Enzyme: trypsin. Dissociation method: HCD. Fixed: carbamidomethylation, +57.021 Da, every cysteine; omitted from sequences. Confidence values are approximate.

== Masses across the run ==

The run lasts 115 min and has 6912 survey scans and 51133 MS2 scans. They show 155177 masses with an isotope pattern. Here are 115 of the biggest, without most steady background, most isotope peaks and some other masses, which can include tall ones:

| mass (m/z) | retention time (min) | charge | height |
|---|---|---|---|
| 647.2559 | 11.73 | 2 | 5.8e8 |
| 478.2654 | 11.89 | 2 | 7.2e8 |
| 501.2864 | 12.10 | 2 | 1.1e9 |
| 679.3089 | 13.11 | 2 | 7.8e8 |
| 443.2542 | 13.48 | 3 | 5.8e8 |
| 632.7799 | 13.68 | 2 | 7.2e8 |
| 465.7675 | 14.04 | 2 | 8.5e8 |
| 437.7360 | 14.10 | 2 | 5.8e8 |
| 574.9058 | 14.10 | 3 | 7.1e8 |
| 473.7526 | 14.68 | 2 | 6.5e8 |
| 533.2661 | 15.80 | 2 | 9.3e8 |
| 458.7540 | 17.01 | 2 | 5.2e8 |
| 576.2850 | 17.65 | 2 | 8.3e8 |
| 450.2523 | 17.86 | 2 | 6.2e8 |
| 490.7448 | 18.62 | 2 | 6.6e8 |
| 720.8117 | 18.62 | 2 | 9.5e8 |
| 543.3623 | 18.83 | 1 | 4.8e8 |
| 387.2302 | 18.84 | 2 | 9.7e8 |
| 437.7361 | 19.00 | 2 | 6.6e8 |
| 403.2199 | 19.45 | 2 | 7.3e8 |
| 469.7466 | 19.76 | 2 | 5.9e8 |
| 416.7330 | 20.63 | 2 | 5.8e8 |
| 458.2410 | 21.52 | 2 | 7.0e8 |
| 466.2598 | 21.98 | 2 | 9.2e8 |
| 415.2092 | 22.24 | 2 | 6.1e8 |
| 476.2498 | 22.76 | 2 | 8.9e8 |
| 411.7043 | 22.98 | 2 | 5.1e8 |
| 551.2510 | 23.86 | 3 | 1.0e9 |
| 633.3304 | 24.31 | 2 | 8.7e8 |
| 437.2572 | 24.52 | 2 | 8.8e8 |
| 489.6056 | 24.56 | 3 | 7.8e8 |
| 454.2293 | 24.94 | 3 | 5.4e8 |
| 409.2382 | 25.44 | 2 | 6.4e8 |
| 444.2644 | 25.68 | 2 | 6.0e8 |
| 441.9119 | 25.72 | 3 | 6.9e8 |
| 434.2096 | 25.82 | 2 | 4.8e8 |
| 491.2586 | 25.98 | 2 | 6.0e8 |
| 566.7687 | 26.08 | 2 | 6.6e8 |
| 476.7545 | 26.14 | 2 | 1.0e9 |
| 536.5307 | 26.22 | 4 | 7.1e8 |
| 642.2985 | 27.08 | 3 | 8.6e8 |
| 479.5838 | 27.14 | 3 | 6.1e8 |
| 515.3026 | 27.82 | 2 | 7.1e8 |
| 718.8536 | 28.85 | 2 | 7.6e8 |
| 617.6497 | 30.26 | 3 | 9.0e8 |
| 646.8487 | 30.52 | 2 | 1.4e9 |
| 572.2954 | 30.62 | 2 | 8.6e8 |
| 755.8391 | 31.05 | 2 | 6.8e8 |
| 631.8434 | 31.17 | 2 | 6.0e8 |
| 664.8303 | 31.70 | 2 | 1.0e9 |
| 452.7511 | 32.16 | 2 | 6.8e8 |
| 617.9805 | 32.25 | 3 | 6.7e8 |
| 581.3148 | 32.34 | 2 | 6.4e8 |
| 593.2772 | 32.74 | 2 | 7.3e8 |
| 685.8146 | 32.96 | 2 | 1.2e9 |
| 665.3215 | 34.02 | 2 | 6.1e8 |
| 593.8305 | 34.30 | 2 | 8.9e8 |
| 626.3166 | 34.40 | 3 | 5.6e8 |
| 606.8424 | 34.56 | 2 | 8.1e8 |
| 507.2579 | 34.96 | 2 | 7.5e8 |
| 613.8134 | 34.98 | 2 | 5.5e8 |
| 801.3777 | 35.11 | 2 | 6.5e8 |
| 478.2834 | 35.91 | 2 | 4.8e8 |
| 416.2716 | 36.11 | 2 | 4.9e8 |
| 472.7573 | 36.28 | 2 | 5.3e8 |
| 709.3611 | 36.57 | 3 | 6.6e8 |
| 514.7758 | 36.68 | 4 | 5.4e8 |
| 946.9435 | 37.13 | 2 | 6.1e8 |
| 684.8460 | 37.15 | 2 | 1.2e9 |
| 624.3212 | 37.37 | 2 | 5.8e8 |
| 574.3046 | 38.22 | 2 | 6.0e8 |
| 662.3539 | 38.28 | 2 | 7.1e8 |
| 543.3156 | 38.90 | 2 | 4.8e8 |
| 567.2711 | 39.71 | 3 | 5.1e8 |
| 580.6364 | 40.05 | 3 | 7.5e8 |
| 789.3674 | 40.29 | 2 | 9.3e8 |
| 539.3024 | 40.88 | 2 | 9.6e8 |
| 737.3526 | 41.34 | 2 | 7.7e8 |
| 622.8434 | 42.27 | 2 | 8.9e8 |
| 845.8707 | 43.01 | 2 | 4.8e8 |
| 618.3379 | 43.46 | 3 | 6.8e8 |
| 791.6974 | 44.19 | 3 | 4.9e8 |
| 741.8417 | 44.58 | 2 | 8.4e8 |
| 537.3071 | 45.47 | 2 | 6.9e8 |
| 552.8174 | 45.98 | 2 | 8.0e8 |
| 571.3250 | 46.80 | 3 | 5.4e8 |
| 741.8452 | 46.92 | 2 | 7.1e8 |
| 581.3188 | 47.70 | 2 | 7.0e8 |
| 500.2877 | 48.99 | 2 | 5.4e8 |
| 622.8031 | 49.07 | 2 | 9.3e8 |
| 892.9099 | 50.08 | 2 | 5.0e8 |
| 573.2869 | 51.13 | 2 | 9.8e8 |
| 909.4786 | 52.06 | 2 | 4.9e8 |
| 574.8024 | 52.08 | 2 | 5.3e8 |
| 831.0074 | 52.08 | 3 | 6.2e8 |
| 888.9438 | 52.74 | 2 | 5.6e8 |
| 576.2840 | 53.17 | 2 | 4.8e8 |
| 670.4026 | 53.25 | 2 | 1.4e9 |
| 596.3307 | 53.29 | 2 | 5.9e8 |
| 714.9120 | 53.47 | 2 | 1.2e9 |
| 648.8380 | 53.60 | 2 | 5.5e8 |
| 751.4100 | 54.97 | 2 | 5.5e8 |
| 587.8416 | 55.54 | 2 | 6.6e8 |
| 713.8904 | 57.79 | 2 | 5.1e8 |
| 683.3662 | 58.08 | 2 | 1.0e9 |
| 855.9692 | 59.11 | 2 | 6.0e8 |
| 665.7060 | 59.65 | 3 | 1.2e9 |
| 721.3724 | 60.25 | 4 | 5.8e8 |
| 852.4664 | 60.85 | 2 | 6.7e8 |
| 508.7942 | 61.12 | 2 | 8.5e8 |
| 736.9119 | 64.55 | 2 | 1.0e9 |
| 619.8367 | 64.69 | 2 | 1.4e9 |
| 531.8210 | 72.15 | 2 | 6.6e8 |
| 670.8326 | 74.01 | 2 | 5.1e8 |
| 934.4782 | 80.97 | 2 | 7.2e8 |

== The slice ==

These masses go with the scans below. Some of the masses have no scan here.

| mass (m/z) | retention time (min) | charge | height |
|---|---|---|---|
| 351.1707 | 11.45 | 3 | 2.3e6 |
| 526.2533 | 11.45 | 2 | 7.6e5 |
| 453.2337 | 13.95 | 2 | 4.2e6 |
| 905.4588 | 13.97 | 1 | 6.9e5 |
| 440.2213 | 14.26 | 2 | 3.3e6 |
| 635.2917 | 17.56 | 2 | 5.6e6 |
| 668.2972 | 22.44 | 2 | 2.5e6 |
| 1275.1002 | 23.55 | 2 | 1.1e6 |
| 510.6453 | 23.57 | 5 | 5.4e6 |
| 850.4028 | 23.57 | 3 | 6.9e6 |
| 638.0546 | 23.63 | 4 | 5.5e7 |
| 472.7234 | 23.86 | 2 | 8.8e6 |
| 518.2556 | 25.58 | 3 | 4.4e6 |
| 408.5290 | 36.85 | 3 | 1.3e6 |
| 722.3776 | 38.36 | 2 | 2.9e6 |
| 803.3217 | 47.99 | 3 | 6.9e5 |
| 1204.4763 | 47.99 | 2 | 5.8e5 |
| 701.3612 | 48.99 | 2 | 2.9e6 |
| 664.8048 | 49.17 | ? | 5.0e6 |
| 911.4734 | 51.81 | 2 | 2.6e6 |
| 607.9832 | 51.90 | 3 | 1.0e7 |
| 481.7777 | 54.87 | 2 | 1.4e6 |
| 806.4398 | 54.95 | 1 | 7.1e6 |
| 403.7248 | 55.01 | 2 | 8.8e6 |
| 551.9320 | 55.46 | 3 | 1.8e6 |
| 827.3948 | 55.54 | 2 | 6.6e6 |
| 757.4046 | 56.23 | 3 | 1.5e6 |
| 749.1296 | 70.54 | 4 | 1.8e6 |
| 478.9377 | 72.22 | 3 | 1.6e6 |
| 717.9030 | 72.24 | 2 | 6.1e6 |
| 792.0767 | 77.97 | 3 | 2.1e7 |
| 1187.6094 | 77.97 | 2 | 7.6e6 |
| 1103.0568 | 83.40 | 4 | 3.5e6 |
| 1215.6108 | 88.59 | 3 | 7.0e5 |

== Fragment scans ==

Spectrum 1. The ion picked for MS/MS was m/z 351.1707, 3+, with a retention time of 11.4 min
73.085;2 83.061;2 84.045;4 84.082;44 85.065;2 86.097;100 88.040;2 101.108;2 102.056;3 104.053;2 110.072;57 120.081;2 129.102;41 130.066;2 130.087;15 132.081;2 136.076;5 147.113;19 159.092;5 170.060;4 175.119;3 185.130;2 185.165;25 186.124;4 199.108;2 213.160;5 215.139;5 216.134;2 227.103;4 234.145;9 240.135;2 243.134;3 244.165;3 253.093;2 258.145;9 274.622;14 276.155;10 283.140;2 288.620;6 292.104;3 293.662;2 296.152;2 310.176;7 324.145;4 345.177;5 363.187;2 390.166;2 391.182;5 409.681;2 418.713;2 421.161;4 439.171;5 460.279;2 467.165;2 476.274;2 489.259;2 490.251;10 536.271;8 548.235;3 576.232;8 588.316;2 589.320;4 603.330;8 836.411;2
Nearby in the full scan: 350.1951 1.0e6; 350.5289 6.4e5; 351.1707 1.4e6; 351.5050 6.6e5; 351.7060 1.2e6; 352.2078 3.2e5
Marked peaks:
  147.113 y1+
  234.145 y2+
  363.187 y3+
  476.274 y4+
  324.145 b2+
  439.171 b3+
  576.232 b4+
  288.620 b4++
  409.681 b6++
  129.102 y1-H2O+
  130.087 y1-NH3+
  216.134 y2-H2O+
  345.177 y3-H2O+
  421.161 b3-H2O+
  296.152 a2+
  548.235 a4+
  215.139 int LE-CO
  243.134 int LE
  253.093 int DH
  84.045 immonium E-H2O
  84.082 immonium K-NH3
  86.097 immonium L/I
  88.040 immonium D
  101.108 immonium K
  102.056 immonium E
  110.072 immonium H
  159.092 immonium W
Call: HWDHLESK, probability 0.99

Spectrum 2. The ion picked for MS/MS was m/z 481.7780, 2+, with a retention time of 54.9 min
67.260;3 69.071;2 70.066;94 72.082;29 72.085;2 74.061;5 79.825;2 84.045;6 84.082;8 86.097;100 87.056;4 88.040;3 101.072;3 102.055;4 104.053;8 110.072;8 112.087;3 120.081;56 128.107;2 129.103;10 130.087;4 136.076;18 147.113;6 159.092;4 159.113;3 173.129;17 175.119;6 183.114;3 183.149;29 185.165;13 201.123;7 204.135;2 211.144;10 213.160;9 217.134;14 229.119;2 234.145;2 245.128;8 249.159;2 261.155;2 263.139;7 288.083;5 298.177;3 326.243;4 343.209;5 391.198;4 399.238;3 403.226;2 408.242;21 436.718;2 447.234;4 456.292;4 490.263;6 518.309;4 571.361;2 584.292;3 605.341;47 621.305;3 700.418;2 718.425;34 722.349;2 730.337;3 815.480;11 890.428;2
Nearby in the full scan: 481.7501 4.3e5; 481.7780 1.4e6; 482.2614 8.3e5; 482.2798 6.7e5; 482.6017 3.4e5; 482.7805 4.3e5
Marked peaks:
  263.139 y2+
  518.309 y4+
  605.341 y5+
  718.425 y6+
  815.480 y7+
  408.242 y7++
  245.128 b2+
  700.418 b6+
  399.238 b7++
  217.134 a2+
  173.129 int LS-CO
  183.114 int LS-H2O
  183.149 int PL-CO
  201.123 int LS
  211.144 int PL
  298.177 int PLS
  343.209 int SVR
  456.292 int LSVR
  70.066 immonium P
  72.082 immonium V
  86.097 immonium L/I
  112.087 immonium R-NH3
  120.081 immonium F
Call: FPLSVRPF, probability 0.99

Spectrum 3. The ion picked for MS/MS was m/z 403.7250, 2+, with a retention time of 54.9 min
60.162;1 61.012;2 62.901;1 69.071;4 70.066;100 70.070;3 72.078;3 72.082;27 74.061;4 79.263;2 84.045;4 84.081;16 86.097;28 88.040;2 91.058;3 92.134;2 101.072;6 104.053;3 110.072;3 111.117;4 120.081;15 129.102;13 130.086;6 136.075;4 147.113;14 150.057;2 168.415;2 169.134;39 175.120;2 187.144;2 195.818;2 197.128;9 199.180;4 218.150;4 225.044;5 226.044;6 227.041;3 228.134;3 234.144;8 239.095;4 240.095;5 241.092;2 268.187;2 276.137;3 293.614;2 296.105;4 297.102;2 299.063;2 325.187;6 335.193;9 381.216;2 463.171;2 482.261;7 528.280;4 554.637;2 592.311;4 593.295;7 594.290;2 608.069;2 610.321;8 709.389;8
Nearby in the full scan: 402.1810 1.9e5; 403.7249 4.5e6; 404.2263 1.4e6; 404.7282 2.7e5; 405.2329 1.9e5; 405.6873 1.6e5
Marked peaks:
  147.113 y1+
  234.144 y2+
  335.193 y3+
  482.261 y4+
  610.321 y5+
  709.389 y6+
  197.128 b2+
  325.187 b3+
  129.102 y1-H2O+
  130.086 y1-NH3+
  592.311 y5-H2O+
  593.295 y5-NH3+
  169.134 a2+
  228.134 int VQ
  276.137 int QF
  70.066 immonium P
  72.082 immonium V
  74.061 immonium T
  84.045 immonium Q-NH3
  84.081 immonium K-NH3
  101.072 immonium Q
  120.081 immonium F
Call: PVQFTSK, probability 0.99

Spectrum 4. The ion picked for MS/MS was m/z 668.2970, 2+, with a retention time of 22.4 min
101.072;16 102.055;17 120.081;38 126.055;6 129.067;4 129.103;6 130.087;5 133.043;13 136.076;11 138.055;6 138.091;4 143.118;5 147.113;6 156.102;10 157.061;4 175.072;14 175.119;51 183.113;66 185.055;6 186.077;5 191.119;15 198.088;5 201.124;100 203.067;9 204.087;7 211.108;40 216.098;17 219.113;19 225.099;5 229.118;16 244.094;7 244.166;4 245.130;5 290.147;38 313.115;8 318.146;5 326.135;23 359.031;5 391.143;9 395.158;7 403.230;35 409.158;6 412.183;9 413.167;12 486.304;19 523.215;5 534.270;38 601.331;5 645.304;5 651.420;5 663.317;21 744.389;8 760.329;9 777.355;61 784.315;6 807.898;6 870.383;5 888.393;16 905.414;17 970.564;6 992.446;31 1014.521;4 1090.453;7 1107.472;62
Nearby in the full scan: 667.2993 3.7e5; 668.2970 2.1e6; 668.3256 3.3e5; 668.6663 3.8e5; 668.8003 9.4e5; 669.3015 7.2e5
Marked peaks:
  175.119 y1+
  290.147 y2+
  403.230 y3+
  534.270 y4+
  663.317 y5+
  777.355 y6+
  905.414 y7+
  992.446 y8+
  1107.472 y9+
  229.118 b2+
  645.304 y5-H2O+
  760.329 y6-NH3+
  888.393 y7-NH3+
  1090.453 y9-NH3+
  211.108 b2-H2O+
  326.135 b3-H2O+
  413.167 b4-H2O+
  784.315 b7-H2O+
  102.055 a1+
  201.124 a2+
  175.072 int DS-CO
  185.055 int DS-H2O
  198.088 int SQ-H2O
  203.067 int DS
  216.098 int SQ
  244.094 int NE
  245.130 int ML
  101.072 immonium Q
Call: EVDSQNEMLDR, probability 0.99

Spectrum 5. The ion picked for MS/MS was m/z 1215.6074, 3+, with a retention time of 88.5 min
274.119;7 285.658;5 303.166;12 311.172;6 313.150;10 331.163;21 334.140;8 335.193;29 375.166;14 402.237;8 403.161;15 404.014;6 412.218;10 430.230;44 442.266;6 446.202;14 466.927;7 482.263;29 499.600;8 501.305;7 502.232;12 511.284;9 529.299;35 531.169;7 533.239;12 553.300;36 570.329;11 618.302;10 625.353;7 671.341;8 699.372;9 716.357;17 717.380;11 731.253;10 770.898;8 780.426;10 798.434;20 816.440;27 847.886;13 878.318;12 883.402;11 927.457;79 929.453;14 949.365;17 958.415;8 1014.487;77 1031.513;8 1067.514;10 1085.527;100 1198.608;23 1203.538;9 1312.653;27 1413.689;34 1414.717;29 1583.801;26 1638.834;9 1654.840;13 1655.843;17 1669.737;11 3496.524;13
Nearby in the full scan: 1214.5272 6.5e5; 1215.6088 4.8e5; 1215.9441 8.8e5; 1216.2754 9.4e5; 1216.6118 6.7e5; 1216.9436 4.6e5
Marked peaks:
  335.193 y3+
  482.263 y4+
  553.300 y5+
  716.357 y6+
  927.457 y8+
  1014.487 y9+
  1085.527 y10+
  1198.608 y11+
  1312.653 y12+
  1413.689 y13+
  1583.801 y15+
  1654.840 y16+
  331.163 b4+
  430.230 b5+
  529.299 b6+
  717.380 b8+
  816.440 b9+
  1067.514 y10-H2O+
  313.150 b4-H2O+
  412.218 b5-H2O+
  511.284 b6-H2O+
  699.372 b8-H2O+
  798.434 b9-H2O+
  303.166 a4+
  402.237 a5+
  501.305 a6+
  334.140 int AFD
  375.166 int PNY
  442.266 int LTNI
  446.202 int PNYA
  1655.843 y16+ M+1
Call: SSGVVVSTVAFDQDGDEALLAGLTNIASPNYAFTSK, probability 0.90

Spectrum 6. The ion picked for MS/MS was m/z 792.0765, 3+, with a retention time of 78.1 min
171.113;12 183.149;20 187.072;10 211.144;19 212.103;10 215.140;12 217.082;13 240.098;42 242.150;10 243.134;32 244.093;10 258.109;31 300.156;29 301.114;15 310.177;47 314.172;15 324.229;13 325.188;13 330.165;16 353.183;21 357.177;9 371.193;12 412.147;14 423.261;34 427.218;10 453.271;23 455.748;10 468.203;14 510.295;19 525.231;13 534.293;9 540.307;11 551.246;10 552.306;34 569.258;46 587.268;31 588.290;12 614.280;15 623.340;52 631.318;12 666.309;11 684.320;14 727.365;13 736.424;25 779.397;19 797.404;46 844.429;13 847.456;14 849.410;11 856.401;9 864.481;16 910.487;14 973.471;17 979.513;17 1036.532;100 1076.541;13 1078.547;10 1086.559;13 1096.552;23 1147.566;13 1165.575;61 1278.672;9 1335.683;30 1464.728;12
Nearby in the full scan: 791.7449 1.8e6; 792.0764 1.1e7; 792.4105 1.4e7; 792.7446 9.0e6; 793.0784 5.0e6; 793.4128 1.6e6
Marked peaks:
  310.177 y2+
  423.261 y3+
  552.306 y4+
  623.340 y5+
  736.424 y6+
  864.481 y7+
  979.513 y8+
  1036.532 y9+
  1165.575 y10+
  1335.683 y12+
  1464.728 y13+
  258.109 b2+
  371.193 b3+
  587.268 b5+
  684.320 b6+
  797.404 b7+
  910.487 b8+
  1096.552 b10+
  534.293 y4-H2O+
  847.456 y7-NH3+
  1147.566 y10-H2O+
  631.318 y11-NH3++
  240.098 b2-H2O+
  353.183 b3-H2O+
  569.258 b5-H2O+
  666.309 b6-H2O+
  779.397 b7-H2O+
  1078.547 b10-H2O+
  171.113 int GL
  183.149 int PI-CO
  187.072 int EG
  211.144 int PI
  215.140 int LE-CO
  217.082 int DT
  242.150 int QI
  243.134 int LE
  244.093 int DQ
  300.156 int LEG
  301.114 int GDQ
  314.172 int LAE
  324.229 int PIL
  330.165 int IDT
  357.177 int QID
  427.218 int IDTP
  453.271 int PILE
  510.295 int PILEG
Call: EQIDTPILEGLEGDQLAELYK, probability 0.99

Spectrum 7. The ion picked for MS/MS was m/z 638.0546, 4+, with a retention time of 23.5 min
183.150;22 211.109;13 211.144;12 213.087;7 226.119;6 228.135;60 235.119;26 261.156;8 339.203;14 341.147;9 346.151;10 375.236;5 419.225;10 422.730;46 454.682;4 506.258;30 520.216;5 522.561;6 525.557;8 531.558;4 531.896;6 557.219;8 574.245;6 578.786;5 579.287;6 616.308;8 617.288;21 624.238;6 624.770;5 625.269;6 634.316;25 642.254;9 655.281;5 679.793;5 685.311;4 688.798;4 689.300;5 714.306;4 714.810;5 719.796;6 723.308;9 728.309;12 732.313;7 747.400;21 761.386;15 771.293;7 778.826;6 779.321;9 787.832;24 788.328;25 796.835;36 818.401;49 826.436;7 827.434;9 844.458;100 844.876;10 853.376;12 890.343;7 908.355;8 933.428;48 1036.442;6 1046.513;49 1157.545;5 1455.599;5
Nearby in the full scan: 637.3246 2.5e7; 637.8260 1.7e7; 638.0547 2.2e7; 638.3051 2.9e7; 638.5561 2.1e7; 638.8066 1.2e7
Marked peaks:
  261.156 y2+
  419.225 y4+
  506.258 y5+
  634.316 y6+
  747.400 y7+
  844.458 y8+
  422.730 y8++
  235.119 b2+
  642.254 b5+
  908.355 b7+
  454.682 b7++
  1036.442 b8+
  346.151 b8+++
  624.770 b10++
  688.798 b11++
  732.313 b12++
  796.835 b13++
  531.558 b13+++
  853.376 b14++
  616.308 y6-H2O+
  617.288 y6-NH3+
  826.436 y8-H2O+
  827.434 y8-NH3+
  624.238 b5-H2O+
  890.343 b7-H2O+
  679.793 b11-H2O++
  723.308 b12-H2O++
  787.832 b13-H2O++
  788.328 b13-NH3++
  183.150 int IP-CO
  211.144 int IP
  213.087 int PD
  339.203 int PLQ
  341.147 int PDQ
  557.219 int PDQSE
  771.293 int PEYDHE
  531.896 b13+++ M+1
  625.269 b10++ M+1
  689.300 b11++ M+1
Call: HPEYDHEKPDQSEIPLQSGTNK, probability 0.99
Probable co-eluting peptide: VQIDGPSSDVTR [z=2] - b2+ 228.135, y3+ 375.236, y8+ 818.401, y9+ 933.428, y10+ 1046.513

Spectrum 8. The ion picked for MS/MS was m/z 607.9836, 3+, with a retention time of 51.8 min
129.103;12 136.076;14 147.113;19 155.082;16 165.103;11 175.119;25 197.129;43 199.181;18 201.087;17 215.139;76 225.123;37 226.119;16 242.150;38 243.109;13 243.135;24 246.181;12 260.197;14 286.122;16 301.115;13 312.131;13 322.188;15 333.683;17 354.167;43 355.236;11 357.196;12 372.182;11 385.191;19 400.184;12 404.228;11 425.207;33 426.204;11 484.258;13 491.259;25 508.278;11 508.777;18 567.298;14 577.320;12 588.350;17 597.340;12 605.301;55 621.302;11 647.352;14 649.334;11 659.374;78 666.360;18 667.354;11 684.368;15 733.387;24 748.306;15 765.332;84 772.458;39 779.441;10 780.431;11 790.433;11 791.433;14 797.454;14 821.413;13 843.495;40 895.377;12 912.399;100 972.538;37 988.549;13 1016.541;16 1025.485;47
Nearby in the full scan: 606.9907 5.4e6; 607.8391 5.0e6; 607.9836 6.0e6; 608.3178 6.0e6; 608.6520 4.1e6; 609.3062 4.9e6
Marked peaks:
  175.119 y1+
  404.228 y3+
  491.259 y4+
  605.301 y5+
  765.332 y6+
  912.399 y7+
  1025.485 y8+
  242.150 b2+
  355.236 b3+
  597.340 b5+
  684.368 b6+
  797.454 b7+
  748.306 y6-NH3+
  895.377 y7-NH3+
  225.123 b2-NH3+
  666.360 b6-H2O+
  779.441 b7-H2O+
  780.431 b7-NH3+
Call: LQINQSIIFCNSTQR, probability 0.99

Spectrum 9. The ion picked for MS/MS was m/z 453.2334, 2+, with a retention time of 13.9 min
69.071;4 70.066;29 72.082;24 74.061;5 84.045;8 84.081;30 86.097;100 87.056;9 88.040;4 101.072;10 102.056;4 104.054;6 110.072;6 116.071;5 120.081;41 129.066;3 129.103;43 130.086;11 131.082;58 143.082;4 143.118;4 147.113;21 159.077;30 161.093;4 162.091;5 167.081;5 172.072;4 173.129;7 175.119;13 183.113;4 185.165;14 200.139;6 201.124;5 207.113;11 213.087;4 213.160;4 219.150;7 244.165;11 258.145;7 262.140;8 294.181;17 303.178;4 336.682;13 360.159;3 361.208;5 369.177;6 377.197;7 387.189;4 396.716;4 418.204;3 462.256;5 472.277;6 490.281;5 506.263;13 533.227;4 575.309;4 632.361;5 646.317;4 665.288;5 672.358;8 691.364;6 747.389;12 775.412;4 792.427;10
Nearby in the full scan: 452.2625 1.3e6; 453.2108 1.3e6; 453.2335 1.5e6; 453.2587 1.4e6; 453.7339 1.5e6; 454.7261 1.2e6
Marked peaks:
  147.113 y1+
  262.140 y2+
  361.208 y3+
  462.256 y4+
  632.361 y6+
  747.389 y7+
  159.077 b2+
  129.103 y1-H2O+
  130.086 y1-NH3+
  131.082 a2+
  387.189 int DGLT
  72.082 immonium V
  74.061 immonium T
  84.081 immonium K-NH3
  86.097 immonium L/I
  88.040 immonium D
Call: SADGLTVDK, probability 0.99

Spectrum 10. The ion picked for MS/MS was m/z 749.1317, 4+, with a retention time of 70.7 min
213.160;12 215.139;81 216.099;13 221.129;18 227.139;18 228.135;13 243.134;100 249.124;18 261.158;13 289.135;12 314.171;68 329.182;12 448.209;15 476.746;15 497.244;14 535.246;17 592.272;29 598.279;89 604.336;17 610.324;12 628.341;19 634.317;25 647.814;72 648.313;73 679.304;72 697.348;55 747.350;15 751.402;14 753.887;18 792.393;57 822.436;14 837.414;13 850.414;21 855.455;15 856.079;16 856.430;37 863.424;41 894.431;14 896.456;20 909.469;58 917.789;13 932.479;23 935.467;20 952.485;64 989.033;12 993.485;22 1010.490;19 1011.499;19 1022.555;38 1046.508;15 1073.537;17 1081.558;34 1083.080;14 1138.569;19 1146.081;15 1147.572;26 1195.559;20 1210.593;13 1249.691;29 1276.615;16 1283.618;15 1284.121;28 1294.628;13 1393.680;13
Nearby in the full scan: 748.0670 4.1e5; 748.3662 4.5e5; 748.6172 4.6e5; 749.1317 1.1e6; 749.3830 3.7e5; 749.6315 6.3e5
Marked peaks:
  261.158 y2+
  952.485 y8+
  476.746 y8++
  896.456 y15++
  1081.558 y19++
  1146.081 y20++
  1283.618 y23++
  856.079 y23+++
  243.134 b2+
  314.171 b3+
  837.414 y7-H2O+
  935.467 y8-NH3+
  215.139 a2+
  329.182 int TLN
  1284.121 y23++ M+1
Call: LEALGSMEGELAHLLSTCKPETLNHNK at M+1, probability 0.90

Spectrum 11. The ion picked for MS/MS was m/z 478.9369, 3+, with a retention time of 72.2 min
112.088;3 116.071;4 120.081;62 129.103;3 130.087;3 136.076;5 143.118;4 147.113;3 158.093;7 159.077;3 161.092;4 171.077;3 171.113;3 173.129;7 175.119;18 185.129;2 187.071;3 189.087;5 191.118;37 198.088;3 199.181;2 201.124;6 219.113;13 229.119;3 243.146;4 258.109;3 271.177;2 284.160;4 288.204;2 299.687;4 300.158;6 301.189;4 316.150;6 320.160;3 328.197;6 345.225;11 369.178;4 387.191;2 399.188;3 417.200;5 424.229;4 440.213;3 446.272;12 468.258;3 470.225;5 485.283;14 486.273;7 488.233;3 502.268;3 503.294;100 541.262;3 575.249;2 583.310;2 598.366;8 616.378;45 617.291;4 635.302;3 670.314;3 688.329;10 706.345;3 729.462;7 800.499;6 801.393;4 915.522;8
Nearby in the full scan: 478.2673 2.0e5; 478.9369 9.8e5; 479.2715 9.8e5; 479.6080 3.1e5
Marked peaks:
  175.119 y1+
  288.204 y2+
  345.225 y3+
  446.272 y4+
  503.294 y5+
  616.378 y6+
  729.462 y7+
  800.499 y8+
  915.522 y9+
  219.113 b2+
  320.160 b3+
  635.302 b6+
  706.345 b7+
  158.093 y1-NH3+
  271.177 y2-NH3+
  328.197 y3-NH3+
  485.283 y5-H2O+
  243.146 y5-H2O++
  598.366 y6-H2O+
  299.687 y6-H2O++
  502.268 b5-H2O+
  617.291 b6-H2O+
  688.329 b7-H2O+
  191.118 a2+
  143.118 int LG-CO
  159.077 int GT
  161.092 int TS-CO
  171.077 int TS-H2O
  171.113 int LG
  173.129 int SL-CO
  185.129 int AL
  187.071 int DA
  189.087 int TS
  201.124 int SL
  229.119 int LD
  300.158 int LDA
  316.150 int SLD
  387.191 int SLDA
  417.200 int TSLD
  112.088 immonium R-NH3
  120.081 immonium F
Call: AFTSLDALLGTGLR, probability 0.99

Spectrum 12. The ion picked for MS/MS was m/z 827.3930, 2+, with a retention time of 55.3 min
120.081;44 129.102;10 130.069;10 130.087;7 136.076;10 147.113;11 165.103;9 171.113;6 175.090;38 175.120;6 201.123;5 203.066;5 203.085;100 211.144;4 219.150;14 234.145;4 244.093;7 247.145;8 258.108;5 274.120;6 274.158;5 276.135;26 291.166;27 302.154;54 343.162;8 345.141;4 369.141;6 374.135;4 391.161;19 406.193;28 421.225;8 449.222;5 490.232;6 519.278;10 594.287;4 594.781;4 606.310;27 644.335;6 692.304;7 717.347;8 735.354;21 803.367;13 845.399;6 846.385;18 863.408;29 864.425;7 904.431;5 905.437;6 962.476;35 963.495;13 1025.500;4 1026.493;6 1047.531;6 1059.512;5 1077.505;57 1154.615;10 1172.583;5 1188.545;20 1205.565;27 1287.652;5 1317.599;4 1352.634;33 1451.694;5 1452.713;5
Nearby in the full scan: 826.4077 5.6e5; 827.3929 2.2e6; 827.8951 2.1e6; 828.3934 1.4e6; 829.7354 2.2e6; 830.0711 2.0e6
Marked peaks:
  147.113 y1+
  234.145 y2+
  291.166 y3+
  406.193 y4+
  519.278 y5+
  606.310 y6+
  735.354 y7+
  863.408 y8+
  962.476 y9+
  1077.505 y10+
  1205.565 y11+
  1352.634 y12+
  1451.694 y13+
  203.085 b2+
  302.154 b3+
  449.222 b4+
  692.304 b6+
  129.102 y1-H2O+
  130.087 y1-NH3+
  717.347 y7-H2O+
  845.399 y8-H2O+
  846.385 y8-NH3+
  1188.545 y11-NH3+
  594.287 y11-H2O++
  175.090 a2+
  274.158 a3+
  421.225 a4+
  171.113 int AV
  201.123 int SI
  219.150 int VF-CO
  244.093 int QD
  247.145 int VF
  258.108 int QE
  276.135 int FQ
  343.162 int QDV
  345.141 int QES
  391.161 int FQD
  490.232 int VFQD
  120.081 immonium F
Call: MAVFQDVQESIDGSK, probability 0.99

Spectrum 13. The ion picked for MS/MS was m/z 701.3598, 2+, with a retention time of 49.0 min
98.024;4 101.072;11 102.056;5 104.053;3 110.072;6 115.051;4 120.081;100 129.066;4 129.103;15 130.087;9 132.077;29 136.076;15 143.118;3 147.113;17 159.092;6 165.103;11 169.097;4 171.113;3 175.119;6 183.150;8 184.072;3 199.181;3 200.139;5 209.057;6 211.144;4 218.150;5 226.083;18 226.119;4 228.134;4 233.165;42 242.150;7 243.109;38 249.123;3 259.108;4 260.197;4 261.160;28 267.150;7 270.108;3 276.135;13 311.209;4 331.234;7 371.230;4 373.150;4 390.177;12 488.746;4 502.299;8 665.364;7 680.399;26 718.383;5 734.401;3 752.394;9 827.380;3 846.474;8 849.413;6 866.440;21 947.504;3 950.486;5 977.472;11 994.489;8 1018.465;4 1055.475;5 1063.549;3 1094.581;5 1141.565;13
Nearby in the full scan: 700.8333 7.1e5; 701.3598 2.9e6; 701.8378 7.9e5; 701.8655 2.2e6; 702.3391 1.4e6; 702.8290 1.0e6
Marked peaks:
  147.113 y1+
  260.197 y2+
  502.299 y4+
  665.364 y5+
  752.394 y6+
  866.440 y7+
  994.489 y8+
  1141.565 y9+
  261.160 b2+
  129.103 y1-H2O+
  130.087 y1-NH3+
  371.230 y3-NH3+
  849.413 y7-NH3+
  977.472 y8-NH3+
  488.746 y8-H2O++
  233.165 a2+
  242.150 int QL
  243.109 int QN
  276.135 int FQ
  390.177 int FQN
  101.072 immonium Q
  120.081 immonium F
  136.076 immonium Y
Call: LFFQNSYNQLK, probability 0.90

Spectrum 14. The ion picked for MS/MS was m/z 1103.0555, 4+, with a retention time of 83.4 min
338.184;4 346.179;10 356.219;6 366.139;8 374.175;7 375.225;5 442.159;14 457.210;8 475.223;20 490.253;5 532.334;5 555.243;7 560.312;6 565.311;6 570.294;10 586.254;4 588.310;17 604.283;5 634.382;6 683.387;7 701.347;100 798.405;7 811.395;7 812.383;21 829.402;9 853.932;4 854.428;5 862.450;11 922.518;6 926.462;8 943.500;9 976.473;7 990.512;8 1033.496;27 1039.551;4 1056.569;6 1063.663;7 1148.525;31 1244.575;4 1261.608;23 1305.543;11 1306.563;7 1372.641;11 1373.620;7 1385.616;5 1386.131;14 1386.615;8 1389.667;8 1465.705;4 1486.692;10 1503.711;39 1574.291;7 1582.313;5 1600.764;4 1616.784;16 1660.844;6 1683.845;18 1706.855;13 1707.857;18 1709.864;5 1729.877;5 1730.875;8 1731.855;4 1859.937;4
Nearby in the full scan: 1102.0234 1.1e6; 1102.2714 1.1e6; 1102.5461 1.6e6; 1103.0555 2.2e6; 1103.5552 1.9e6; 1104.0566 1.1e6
Marked peaks: nothing assigned
Call: not identified

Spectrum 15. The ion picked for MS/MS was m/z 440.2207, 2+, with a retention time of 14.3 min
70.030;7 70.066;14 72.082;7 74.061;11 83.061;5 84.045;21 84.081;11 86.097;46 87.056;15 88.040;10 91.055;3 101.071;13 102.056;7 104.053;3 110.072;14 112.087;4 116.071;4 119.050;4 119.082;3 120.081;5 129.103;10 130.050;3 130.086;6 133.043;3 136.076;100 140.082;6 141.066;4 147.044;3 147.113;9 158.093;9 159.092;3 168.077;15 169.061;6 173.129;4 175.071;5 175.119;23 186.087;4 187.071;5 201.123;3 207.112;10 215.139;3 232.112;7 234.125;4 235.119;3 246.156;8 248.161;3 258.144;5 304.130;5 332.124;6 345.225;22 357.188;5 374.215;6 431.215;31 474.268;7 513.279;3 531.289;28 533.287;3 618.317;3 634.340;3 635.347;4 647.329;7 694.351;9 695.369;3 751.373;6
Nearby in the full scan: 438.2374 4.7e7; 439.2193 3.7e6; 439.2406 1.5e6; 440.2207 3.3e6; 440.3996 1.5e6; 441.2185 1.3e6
Marked peaks:
  175.119 y1+
  345.225 y3+
  474.268 y4+
  531.289 y5+
  694.351 y6+
  751.373 y7+
  186.087 b2+
  513.279 y5-H2O+
  168.077 b2-H2O+
  169.061 b2-NH3+
  332.124 b3-NH3+
  101.071 a1+
  158.093 a2+
  431.215 parent-H2O++
  187.071 int GE
  84.045 immonium E-H2O
  86.097 immonium L/I
  102.056 immonium E
  112.087 immonium R-NH3
  136.076 immonium Y
Call: QGYGEGIR, probability 0.99

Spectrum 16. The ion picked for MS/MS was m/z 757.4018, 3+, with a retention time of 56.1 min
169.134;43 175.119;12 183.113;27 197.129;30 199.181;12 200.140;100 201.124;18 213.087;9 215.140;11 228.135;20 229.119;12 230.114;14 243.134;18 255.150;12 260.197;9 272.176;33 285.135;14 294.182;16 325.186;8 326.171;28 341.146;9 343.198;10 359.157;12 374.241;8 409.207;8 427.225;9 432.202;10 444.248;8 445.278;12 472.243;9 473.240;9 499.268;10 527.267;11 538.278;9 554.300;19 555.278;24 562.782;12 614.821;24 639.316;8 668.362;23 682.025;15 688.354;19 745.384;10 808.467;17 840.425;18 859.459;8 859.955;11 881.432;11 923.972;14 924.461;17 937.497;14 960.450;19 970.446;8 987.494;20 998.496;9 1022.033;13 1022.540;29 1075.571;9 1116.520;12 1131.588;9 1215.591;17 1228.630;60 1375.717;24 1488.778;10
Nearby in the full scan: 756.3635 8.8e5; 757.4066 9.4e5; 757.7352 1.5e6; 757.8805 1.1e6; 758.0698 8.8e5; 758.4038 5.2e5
Marked peaks:
  260.197 y2+
  374.241 y3+
  445.278 y4+
  808.467 y7+
  937.497 y8+
  1131.588 y10+
  1228.630 y11+
  614.821 y11++
  1375.717 y12+
  688.354 y12++
  1488.778 y13+
  859.459 y15++
  923.972 y16++
  1022.033 y18++
  228.135 b2+
  325.186 b3+
  200.140 a2+
  326.171 int PVE
  341.146 int ETQ-H2O
  343.198 int TQI
  359.157 int ETQ
  472.243 int ETQI
  555.278 int PVETQ
  668.362 int PVETQI
  859.955 y15++ M+1
  1022.540 y18++ M+1
Call: NLPVETQIFPGHEYTVANLK, probability 0.99

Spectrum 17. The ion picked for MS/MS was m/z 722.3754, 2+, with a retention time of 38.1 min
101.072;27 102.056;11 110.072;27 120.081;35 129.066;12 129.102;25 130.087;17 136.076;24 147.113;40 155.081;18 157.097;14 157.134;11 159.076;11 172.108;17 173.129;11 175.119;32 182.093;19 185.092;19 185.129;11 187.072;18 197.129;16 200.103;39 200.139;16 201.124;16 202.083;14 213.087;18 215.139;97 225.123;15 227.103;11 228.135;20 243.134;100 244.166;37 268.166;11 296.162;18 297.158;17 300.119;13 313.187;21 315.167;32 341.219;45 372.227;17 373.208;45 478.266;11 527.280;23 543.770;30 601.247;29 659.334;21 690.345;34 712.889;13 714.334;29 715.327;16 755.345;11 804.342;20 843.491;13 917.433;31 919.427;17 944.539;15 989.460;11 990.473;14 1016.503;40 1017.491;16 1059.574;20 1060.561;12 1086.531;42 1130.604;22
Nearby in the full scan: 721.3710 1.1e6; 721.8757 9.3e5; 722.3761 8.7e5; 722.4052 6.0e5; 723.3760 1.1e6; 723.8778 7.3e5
Marked peaks:
  175.119 y1+
  804.342 y7+
  917.433 y8+
  1016.503 y9+
  201.124 b2+
  315.167 b3+
  297.158 b3-H2O+
  173.129 a2+
Call: ISNIVINDDVADR, probability 0.90

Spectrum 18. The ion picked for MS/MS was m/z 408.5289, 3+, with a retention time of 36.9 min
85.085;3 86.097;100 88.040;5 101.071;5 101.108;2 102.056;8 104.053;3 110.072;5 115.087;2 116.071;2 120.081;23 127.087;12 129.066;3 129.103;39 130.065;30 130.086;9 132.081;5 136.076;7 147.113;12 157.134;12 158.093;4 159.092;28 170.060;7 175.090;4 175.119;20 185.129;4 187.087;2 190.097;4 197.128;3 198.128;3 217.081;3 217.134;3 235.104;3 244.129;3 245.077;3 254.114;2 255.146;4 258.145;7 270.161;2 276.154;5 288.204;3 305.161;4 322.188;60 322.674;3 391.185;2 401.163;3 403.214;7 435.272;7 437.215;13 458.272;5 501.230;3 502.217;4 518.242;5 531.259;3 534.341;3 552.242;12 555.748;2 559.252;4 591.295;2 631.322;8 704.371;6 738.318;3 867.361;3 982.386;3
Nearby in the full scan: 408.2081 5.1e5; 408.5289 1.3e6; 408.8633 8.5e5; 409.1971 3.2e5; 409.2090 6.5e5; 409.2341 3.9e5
Marked peaks:
  175.119 y1+
  322.188 y2+
  437.215 y3+
  552.242 y4+
  738.318 y5+
  867.361 y6+
  982.386 y7+
  555.748 y8++
  158.093 y1-NH3+
  305.161 y2-NH3+
  217.081 int DE-CO
  244.129 int KD
  245.077 int DE
  559.252 int KDEW
  86.097 immonium L/I
  88.040 immonium D
  101.108 immonium K
  102.056 immonium E
  120.081 immonium F
  159.092 immonium W
Call: IKDEWDDFR, probability 0.99

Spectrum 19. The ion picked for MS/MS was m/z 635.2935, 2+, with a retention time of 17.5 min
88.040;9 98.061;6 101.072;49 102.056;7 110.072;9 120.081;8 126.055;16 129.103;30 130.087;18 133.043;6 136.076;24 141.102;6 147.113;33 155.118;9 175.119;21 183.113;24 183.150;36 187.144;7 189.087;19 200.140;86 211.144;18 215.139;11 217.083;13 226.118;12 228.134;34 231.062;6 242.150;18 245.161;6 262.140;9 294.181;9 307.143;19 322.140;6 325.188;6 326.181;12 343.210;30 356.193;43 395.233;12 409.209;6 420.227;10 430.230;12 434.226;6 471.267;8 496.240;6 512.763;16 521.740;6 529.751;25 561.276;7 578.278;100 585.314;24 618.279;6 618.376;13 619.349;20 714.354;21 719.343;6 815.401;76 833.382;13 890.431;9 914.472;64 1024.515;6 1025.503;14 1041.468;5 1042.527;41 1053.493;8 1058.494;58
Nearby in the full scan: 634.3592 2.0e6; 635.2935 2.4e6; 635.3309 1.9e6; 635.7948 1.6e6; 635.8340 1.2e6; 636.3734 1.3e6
Marked peaks:
  147.113 y1+
  496.240 y4+
  890.431 y8+
  1053.493 y9+
  217.083 b2+
  129.103 y1-H2O+
  130.087 y1-NH3+
  714.354 y6-H2O+
  815.401 y7-H2O+
  189.087 a2+
  102.056 immonium E
  110.072 immonium H
  136.076 immonium Y
Call: SEYGTVHGYEK, probability 0.45

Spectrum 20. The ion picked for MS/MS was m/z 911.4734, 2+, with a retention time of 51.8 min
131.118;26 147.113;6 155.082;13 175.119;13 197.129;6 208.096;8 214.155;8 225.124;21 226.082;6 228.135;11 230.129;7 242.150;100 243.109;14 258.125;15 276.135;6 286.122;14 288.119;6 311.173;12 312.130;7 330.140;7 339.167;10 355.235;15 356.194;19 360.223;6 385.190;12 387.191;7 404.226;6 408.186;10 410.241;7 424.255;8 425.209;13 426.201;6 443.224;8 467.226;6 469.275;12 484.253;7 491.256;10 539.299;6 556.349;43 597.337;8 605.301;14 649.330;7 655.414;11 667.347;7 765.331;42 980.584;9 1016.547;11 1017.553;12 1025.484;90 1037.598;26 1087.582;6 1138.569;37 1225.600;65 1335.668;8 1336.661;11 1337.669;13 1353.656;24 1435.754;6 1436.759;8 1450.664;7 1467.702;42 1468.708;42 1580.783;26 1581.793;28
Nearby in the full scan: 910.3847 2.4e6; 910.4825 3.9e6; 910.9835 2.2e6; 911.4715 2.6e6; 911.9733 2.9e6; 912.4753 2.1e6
The same neutral mass as scan 8, at another charge and at about the same time. The peaks in common include that scan's b3+, b5+, y1+, y3+, y4+, y5+, y6+ and y8+.
Marked peaks:
  175.119 y1+
  404.226 y3+
  491.256 y4+
  605.301 y5+
  765.331 y6+
  1025.484 y8+
  1138.569 y9+
  1225.600 y10+
  1353.656 y11+
  1467.702 y12+
  1580.783 y13+
  242.150 b2+
  355.235 b3+
  469.275 b4+
  597.337 b5+
  1450.664 y12-NH3+
  225.124 b2-NH3+
  667.347 b6-NH3+
  214.155 a2+
  228.135 int IN
  243.109 int NQ
  312.130 int NQS-H2O
  330.140 int NQS
  356.194 int QIN
  443.224 int INQS
  484.253 int QINQ
  1468.708 y12+ M+1
  1581.793 y13+ M+1
Call: LQINQSIIFCNSTQR, probability 0.99

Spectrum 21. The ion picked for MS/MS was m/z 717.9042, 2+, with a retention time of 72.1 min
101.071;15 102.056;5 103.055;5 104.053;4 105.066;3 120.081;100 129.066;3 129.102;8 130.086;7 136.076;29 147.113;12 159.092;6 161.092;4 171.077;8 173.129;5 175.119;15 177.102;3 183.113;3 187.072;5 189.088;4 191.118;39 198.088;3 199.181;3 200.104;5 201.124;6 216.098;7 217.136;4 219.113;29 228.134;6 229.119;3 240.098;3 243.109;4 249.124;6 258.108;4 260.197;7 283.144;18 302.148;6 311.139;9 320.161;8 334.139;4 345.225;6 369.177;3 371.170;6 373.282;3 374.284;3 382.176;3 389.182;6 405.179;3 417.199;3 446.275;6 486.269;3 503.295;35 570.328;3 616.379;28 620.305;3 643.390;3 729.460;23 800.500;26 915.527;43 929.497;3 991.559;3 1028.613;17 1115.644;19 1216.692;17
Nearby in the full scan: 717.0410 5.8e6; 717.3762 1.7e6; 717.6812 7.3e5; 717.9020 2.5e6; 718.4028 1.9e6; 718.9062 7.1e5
Same neutral mass as scan 11, at another charge and at about the same time. Shared peaks include that scan's y1+, y3+, y4+, y5+, y6+, y7+, y8+ and y9+.
Marked peaks:
  175.119 y1+
  345.225 y3+
  446.275 y4+
  503.295 y5+
  616.379 y6+
  729.460 y7+
  800.500 y8+
  915.527 y9+
  1028.613 y10+
  1115.644 y11+
  1216.692 y12+
  219.113 b2+
  320.161 b3+
  486.269 y5-NH3+
  302.148 b3-H2O+
  389.182 b4-H2O+
  191.118 a2+
  161.092 int TS-CO
  171.077 int TS-H2O
  173.129 int SL-CO
  183.113 int SL-H2O
  187.072 int DA
  189.088 int TS
  198.088 int GTG-H2O
  201.124 int SL
  216.098 int GTG
  229.119 int LD
  249.124 int FT
  417.199 int TSLD
  120.081 immonium F
Call: AFTSLDALLGTGLR, probability 0.99

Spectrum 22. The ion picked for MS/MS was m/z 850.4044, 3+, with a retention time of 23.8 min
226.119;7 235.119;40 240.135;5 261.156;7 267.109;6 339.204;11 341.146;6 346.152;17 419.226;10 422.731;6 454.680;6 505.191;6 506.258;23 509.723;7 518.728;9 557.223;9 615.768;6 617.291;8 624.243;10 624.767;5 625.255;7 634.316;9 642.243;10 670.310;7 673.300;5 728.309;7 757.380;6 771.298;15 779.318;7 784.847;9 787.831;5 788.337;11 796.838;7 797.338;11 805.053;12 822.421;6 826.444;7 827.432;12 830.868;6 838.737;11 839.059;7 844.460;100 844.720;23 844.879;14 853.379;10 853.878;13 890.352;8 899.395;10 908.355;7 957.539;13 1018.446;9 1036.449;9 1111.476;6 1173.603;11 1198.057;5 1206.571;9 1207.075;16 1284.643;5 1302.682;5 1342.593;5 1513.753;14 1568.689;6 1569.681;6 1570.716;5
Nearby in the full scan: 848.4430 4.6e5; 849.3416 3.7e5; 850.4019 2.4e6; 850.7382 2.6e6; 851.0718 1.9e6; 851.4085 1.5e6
Same neutral mass as scan 7, in a different charge state and at about the same time. Recurring here: that scan's b13++, b14++, y2+, y4+, y5+, y6+, y8+ and y8++.
Marked peaks:
  261.156 y2+
  419.226 y4+
  506.258 y5+
  634.316 y6+
  844.460 y8+
  422.731 y8++
  957.539 y9+
  1173.603 y11+
  1513.753 y14+
  757.380 y14++
  1206.571 y21++
  235.119 b2+
  779.318 b6+
  908.355 b7+
  454.680 b7++
  1036.449 b8+
  518.728 b8++
  624.767 b10++
  796.838 b13++
  853.379 b14++
  617.291 y6-NH3+
  826.444 y8-H2O+
  827.432 y8-NH3+
  1284.643 y12-NH3+
  1198.057 y21-NH3++
  346.152 b3-H2O+
  624.243 b5-H2O+
  890.352 b7-H2O+
  1018.446 b8-H2O+
  509.723 b8-H2O++
  615.768 b10-H2O++
  787.831 b13-H2O++
  844.720 parent-NH3+++
  267.109 int HE
  339.204 int PLQ
  341.146 int PDQ
  505.191 int PEYD
  557.223 int PDQSE
  670.310 int PDQSEI
  771.298 int PEYDHE
  797.338 b13++ M+1
  853.878 b14++ M+1
  1207.075 y21++ M+1
Call: HPEYDHEKPDQSEIPLQSGTNK, probability 0.99

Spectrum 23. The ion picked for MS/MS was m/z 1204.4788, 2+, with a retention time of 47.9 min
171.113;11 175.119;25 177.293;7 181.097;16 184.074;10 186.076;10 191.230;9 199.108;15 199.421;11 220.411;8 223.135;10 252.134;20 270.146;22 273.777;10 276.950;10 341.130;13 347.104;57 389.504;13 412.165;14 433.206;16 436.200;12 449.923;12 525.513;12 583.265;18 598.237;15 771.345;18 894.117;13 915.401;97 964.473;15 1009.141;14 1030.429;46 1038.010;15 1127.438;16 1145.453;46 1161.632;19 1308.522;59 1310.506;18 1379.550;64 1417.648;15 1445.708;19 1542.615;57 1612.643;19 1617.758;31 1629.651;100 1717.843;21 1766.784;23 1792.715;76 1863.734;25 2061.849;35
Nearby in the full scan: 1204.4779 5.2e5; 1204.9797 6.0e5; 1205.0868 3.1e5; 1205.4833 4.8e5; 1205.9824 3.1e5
Marked peaks:
  175.119 y1+
  436.200 y3+
  583.265 y4+
  771.345 y6+
  915.401 y8+
  1030.429 y9+
  1145.453 y10+
  1308.522 y11+
  1379.550 y12+
  1542.615 y13+
  1629.651 y14+
  1792.715 y15+
  1863.734 y16+
  2061.849 y18+
  347.104 b3+
  1127.438 y10-H2O+
  1612.643 y14-NH3+
  598.237 b6-H2O+
  171.113 int PT-CO
  181.097 int PT-H2O
  199.108 int PT
  252.134 int PTA-H2O
  270.146 int PTA
  433.206 int PTAY
Call: DACPTAYSYAYDDGSSTFTCR, probability 0.99

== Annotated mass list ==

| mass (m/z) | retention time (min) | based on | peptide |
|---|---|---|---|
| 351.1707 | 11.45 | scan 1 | HWDHLESK |
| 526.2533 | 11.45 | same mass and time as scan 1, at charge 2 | HWDHLESK |
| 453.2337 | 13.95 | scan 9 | SADGLTVDK |
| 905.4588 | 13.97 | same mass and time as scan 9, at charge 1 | SADGLTVDK |
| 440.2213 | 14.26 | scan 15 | QGYGEGIR |
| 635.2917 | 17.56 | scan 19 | SEYGTVHGYEK (only a guess) |
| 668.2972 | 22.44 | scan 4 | EVDSQNEMLDR |
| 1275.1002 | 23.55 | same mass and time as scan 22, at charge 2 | HPEYDHEKPDQSEIPLQSGTNK |
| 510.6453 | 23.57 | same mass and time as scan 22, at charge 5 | HPEYDHEKPDQSEIPLQSGTNK |
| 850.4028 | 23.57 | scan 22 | HPEYDHEKPDQSEIPLQSGTNK |
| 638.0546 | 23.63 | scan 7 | HPEYDHEKPDQSEIPLQSGTNK |
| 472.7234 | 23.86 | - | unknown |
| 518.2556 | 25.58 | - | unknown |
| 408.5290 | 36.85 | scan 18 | IKDEWDDFR |
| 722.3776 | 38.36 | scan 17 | ISNIVINDDVADR |
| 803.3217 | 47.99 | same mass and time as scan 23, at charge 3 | DACPTAYSYAYDDGSSTFTCR |
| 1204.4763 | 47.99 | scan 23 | DACPTAYSYAYDDGSSTFTCR |
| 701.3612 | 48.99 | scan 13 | LFFQNSYNQLK |
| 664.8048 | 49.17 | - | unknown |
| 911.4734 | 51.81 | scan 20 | LQINQSIIFCNSTQR |
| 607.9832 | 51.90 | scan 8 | LQINQSIIFCNSTQR |
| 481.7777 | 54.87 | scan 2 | FPLSVRPF |
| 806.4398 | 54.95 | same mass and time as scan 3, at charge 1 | PVQFTSK |
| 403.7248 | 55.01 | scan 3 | PVQFTSK |
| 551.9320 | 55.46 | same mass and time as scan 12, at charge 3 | MAVFQDVQESIDGSK |
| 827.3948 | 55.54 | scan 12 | MAVFQDVQESIDGSK |
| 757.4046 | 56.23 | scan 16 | NLPVETQIFPGHEYTVANLK |
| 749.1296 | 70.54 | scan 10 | LEALGSMEGELAHLLSTCKPETLNHNK at M+1 |
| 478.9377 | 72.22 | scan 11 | AFTSLDALLGTGLR |
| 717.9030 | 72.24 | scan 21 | AFTSLDALLGTGLR |
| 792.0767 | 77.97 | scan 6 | EQIDTPILEGLEGDQLAELYK |
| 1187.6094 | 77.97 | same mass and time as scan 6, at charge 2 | EQIDTPILEGLEGDQLAELYK |
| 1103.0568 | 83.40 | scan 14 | unknown |
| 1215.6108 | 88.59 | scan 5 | SSGVVVSTVAFDQDGDEALLAGLTNIASPNYAFTSK |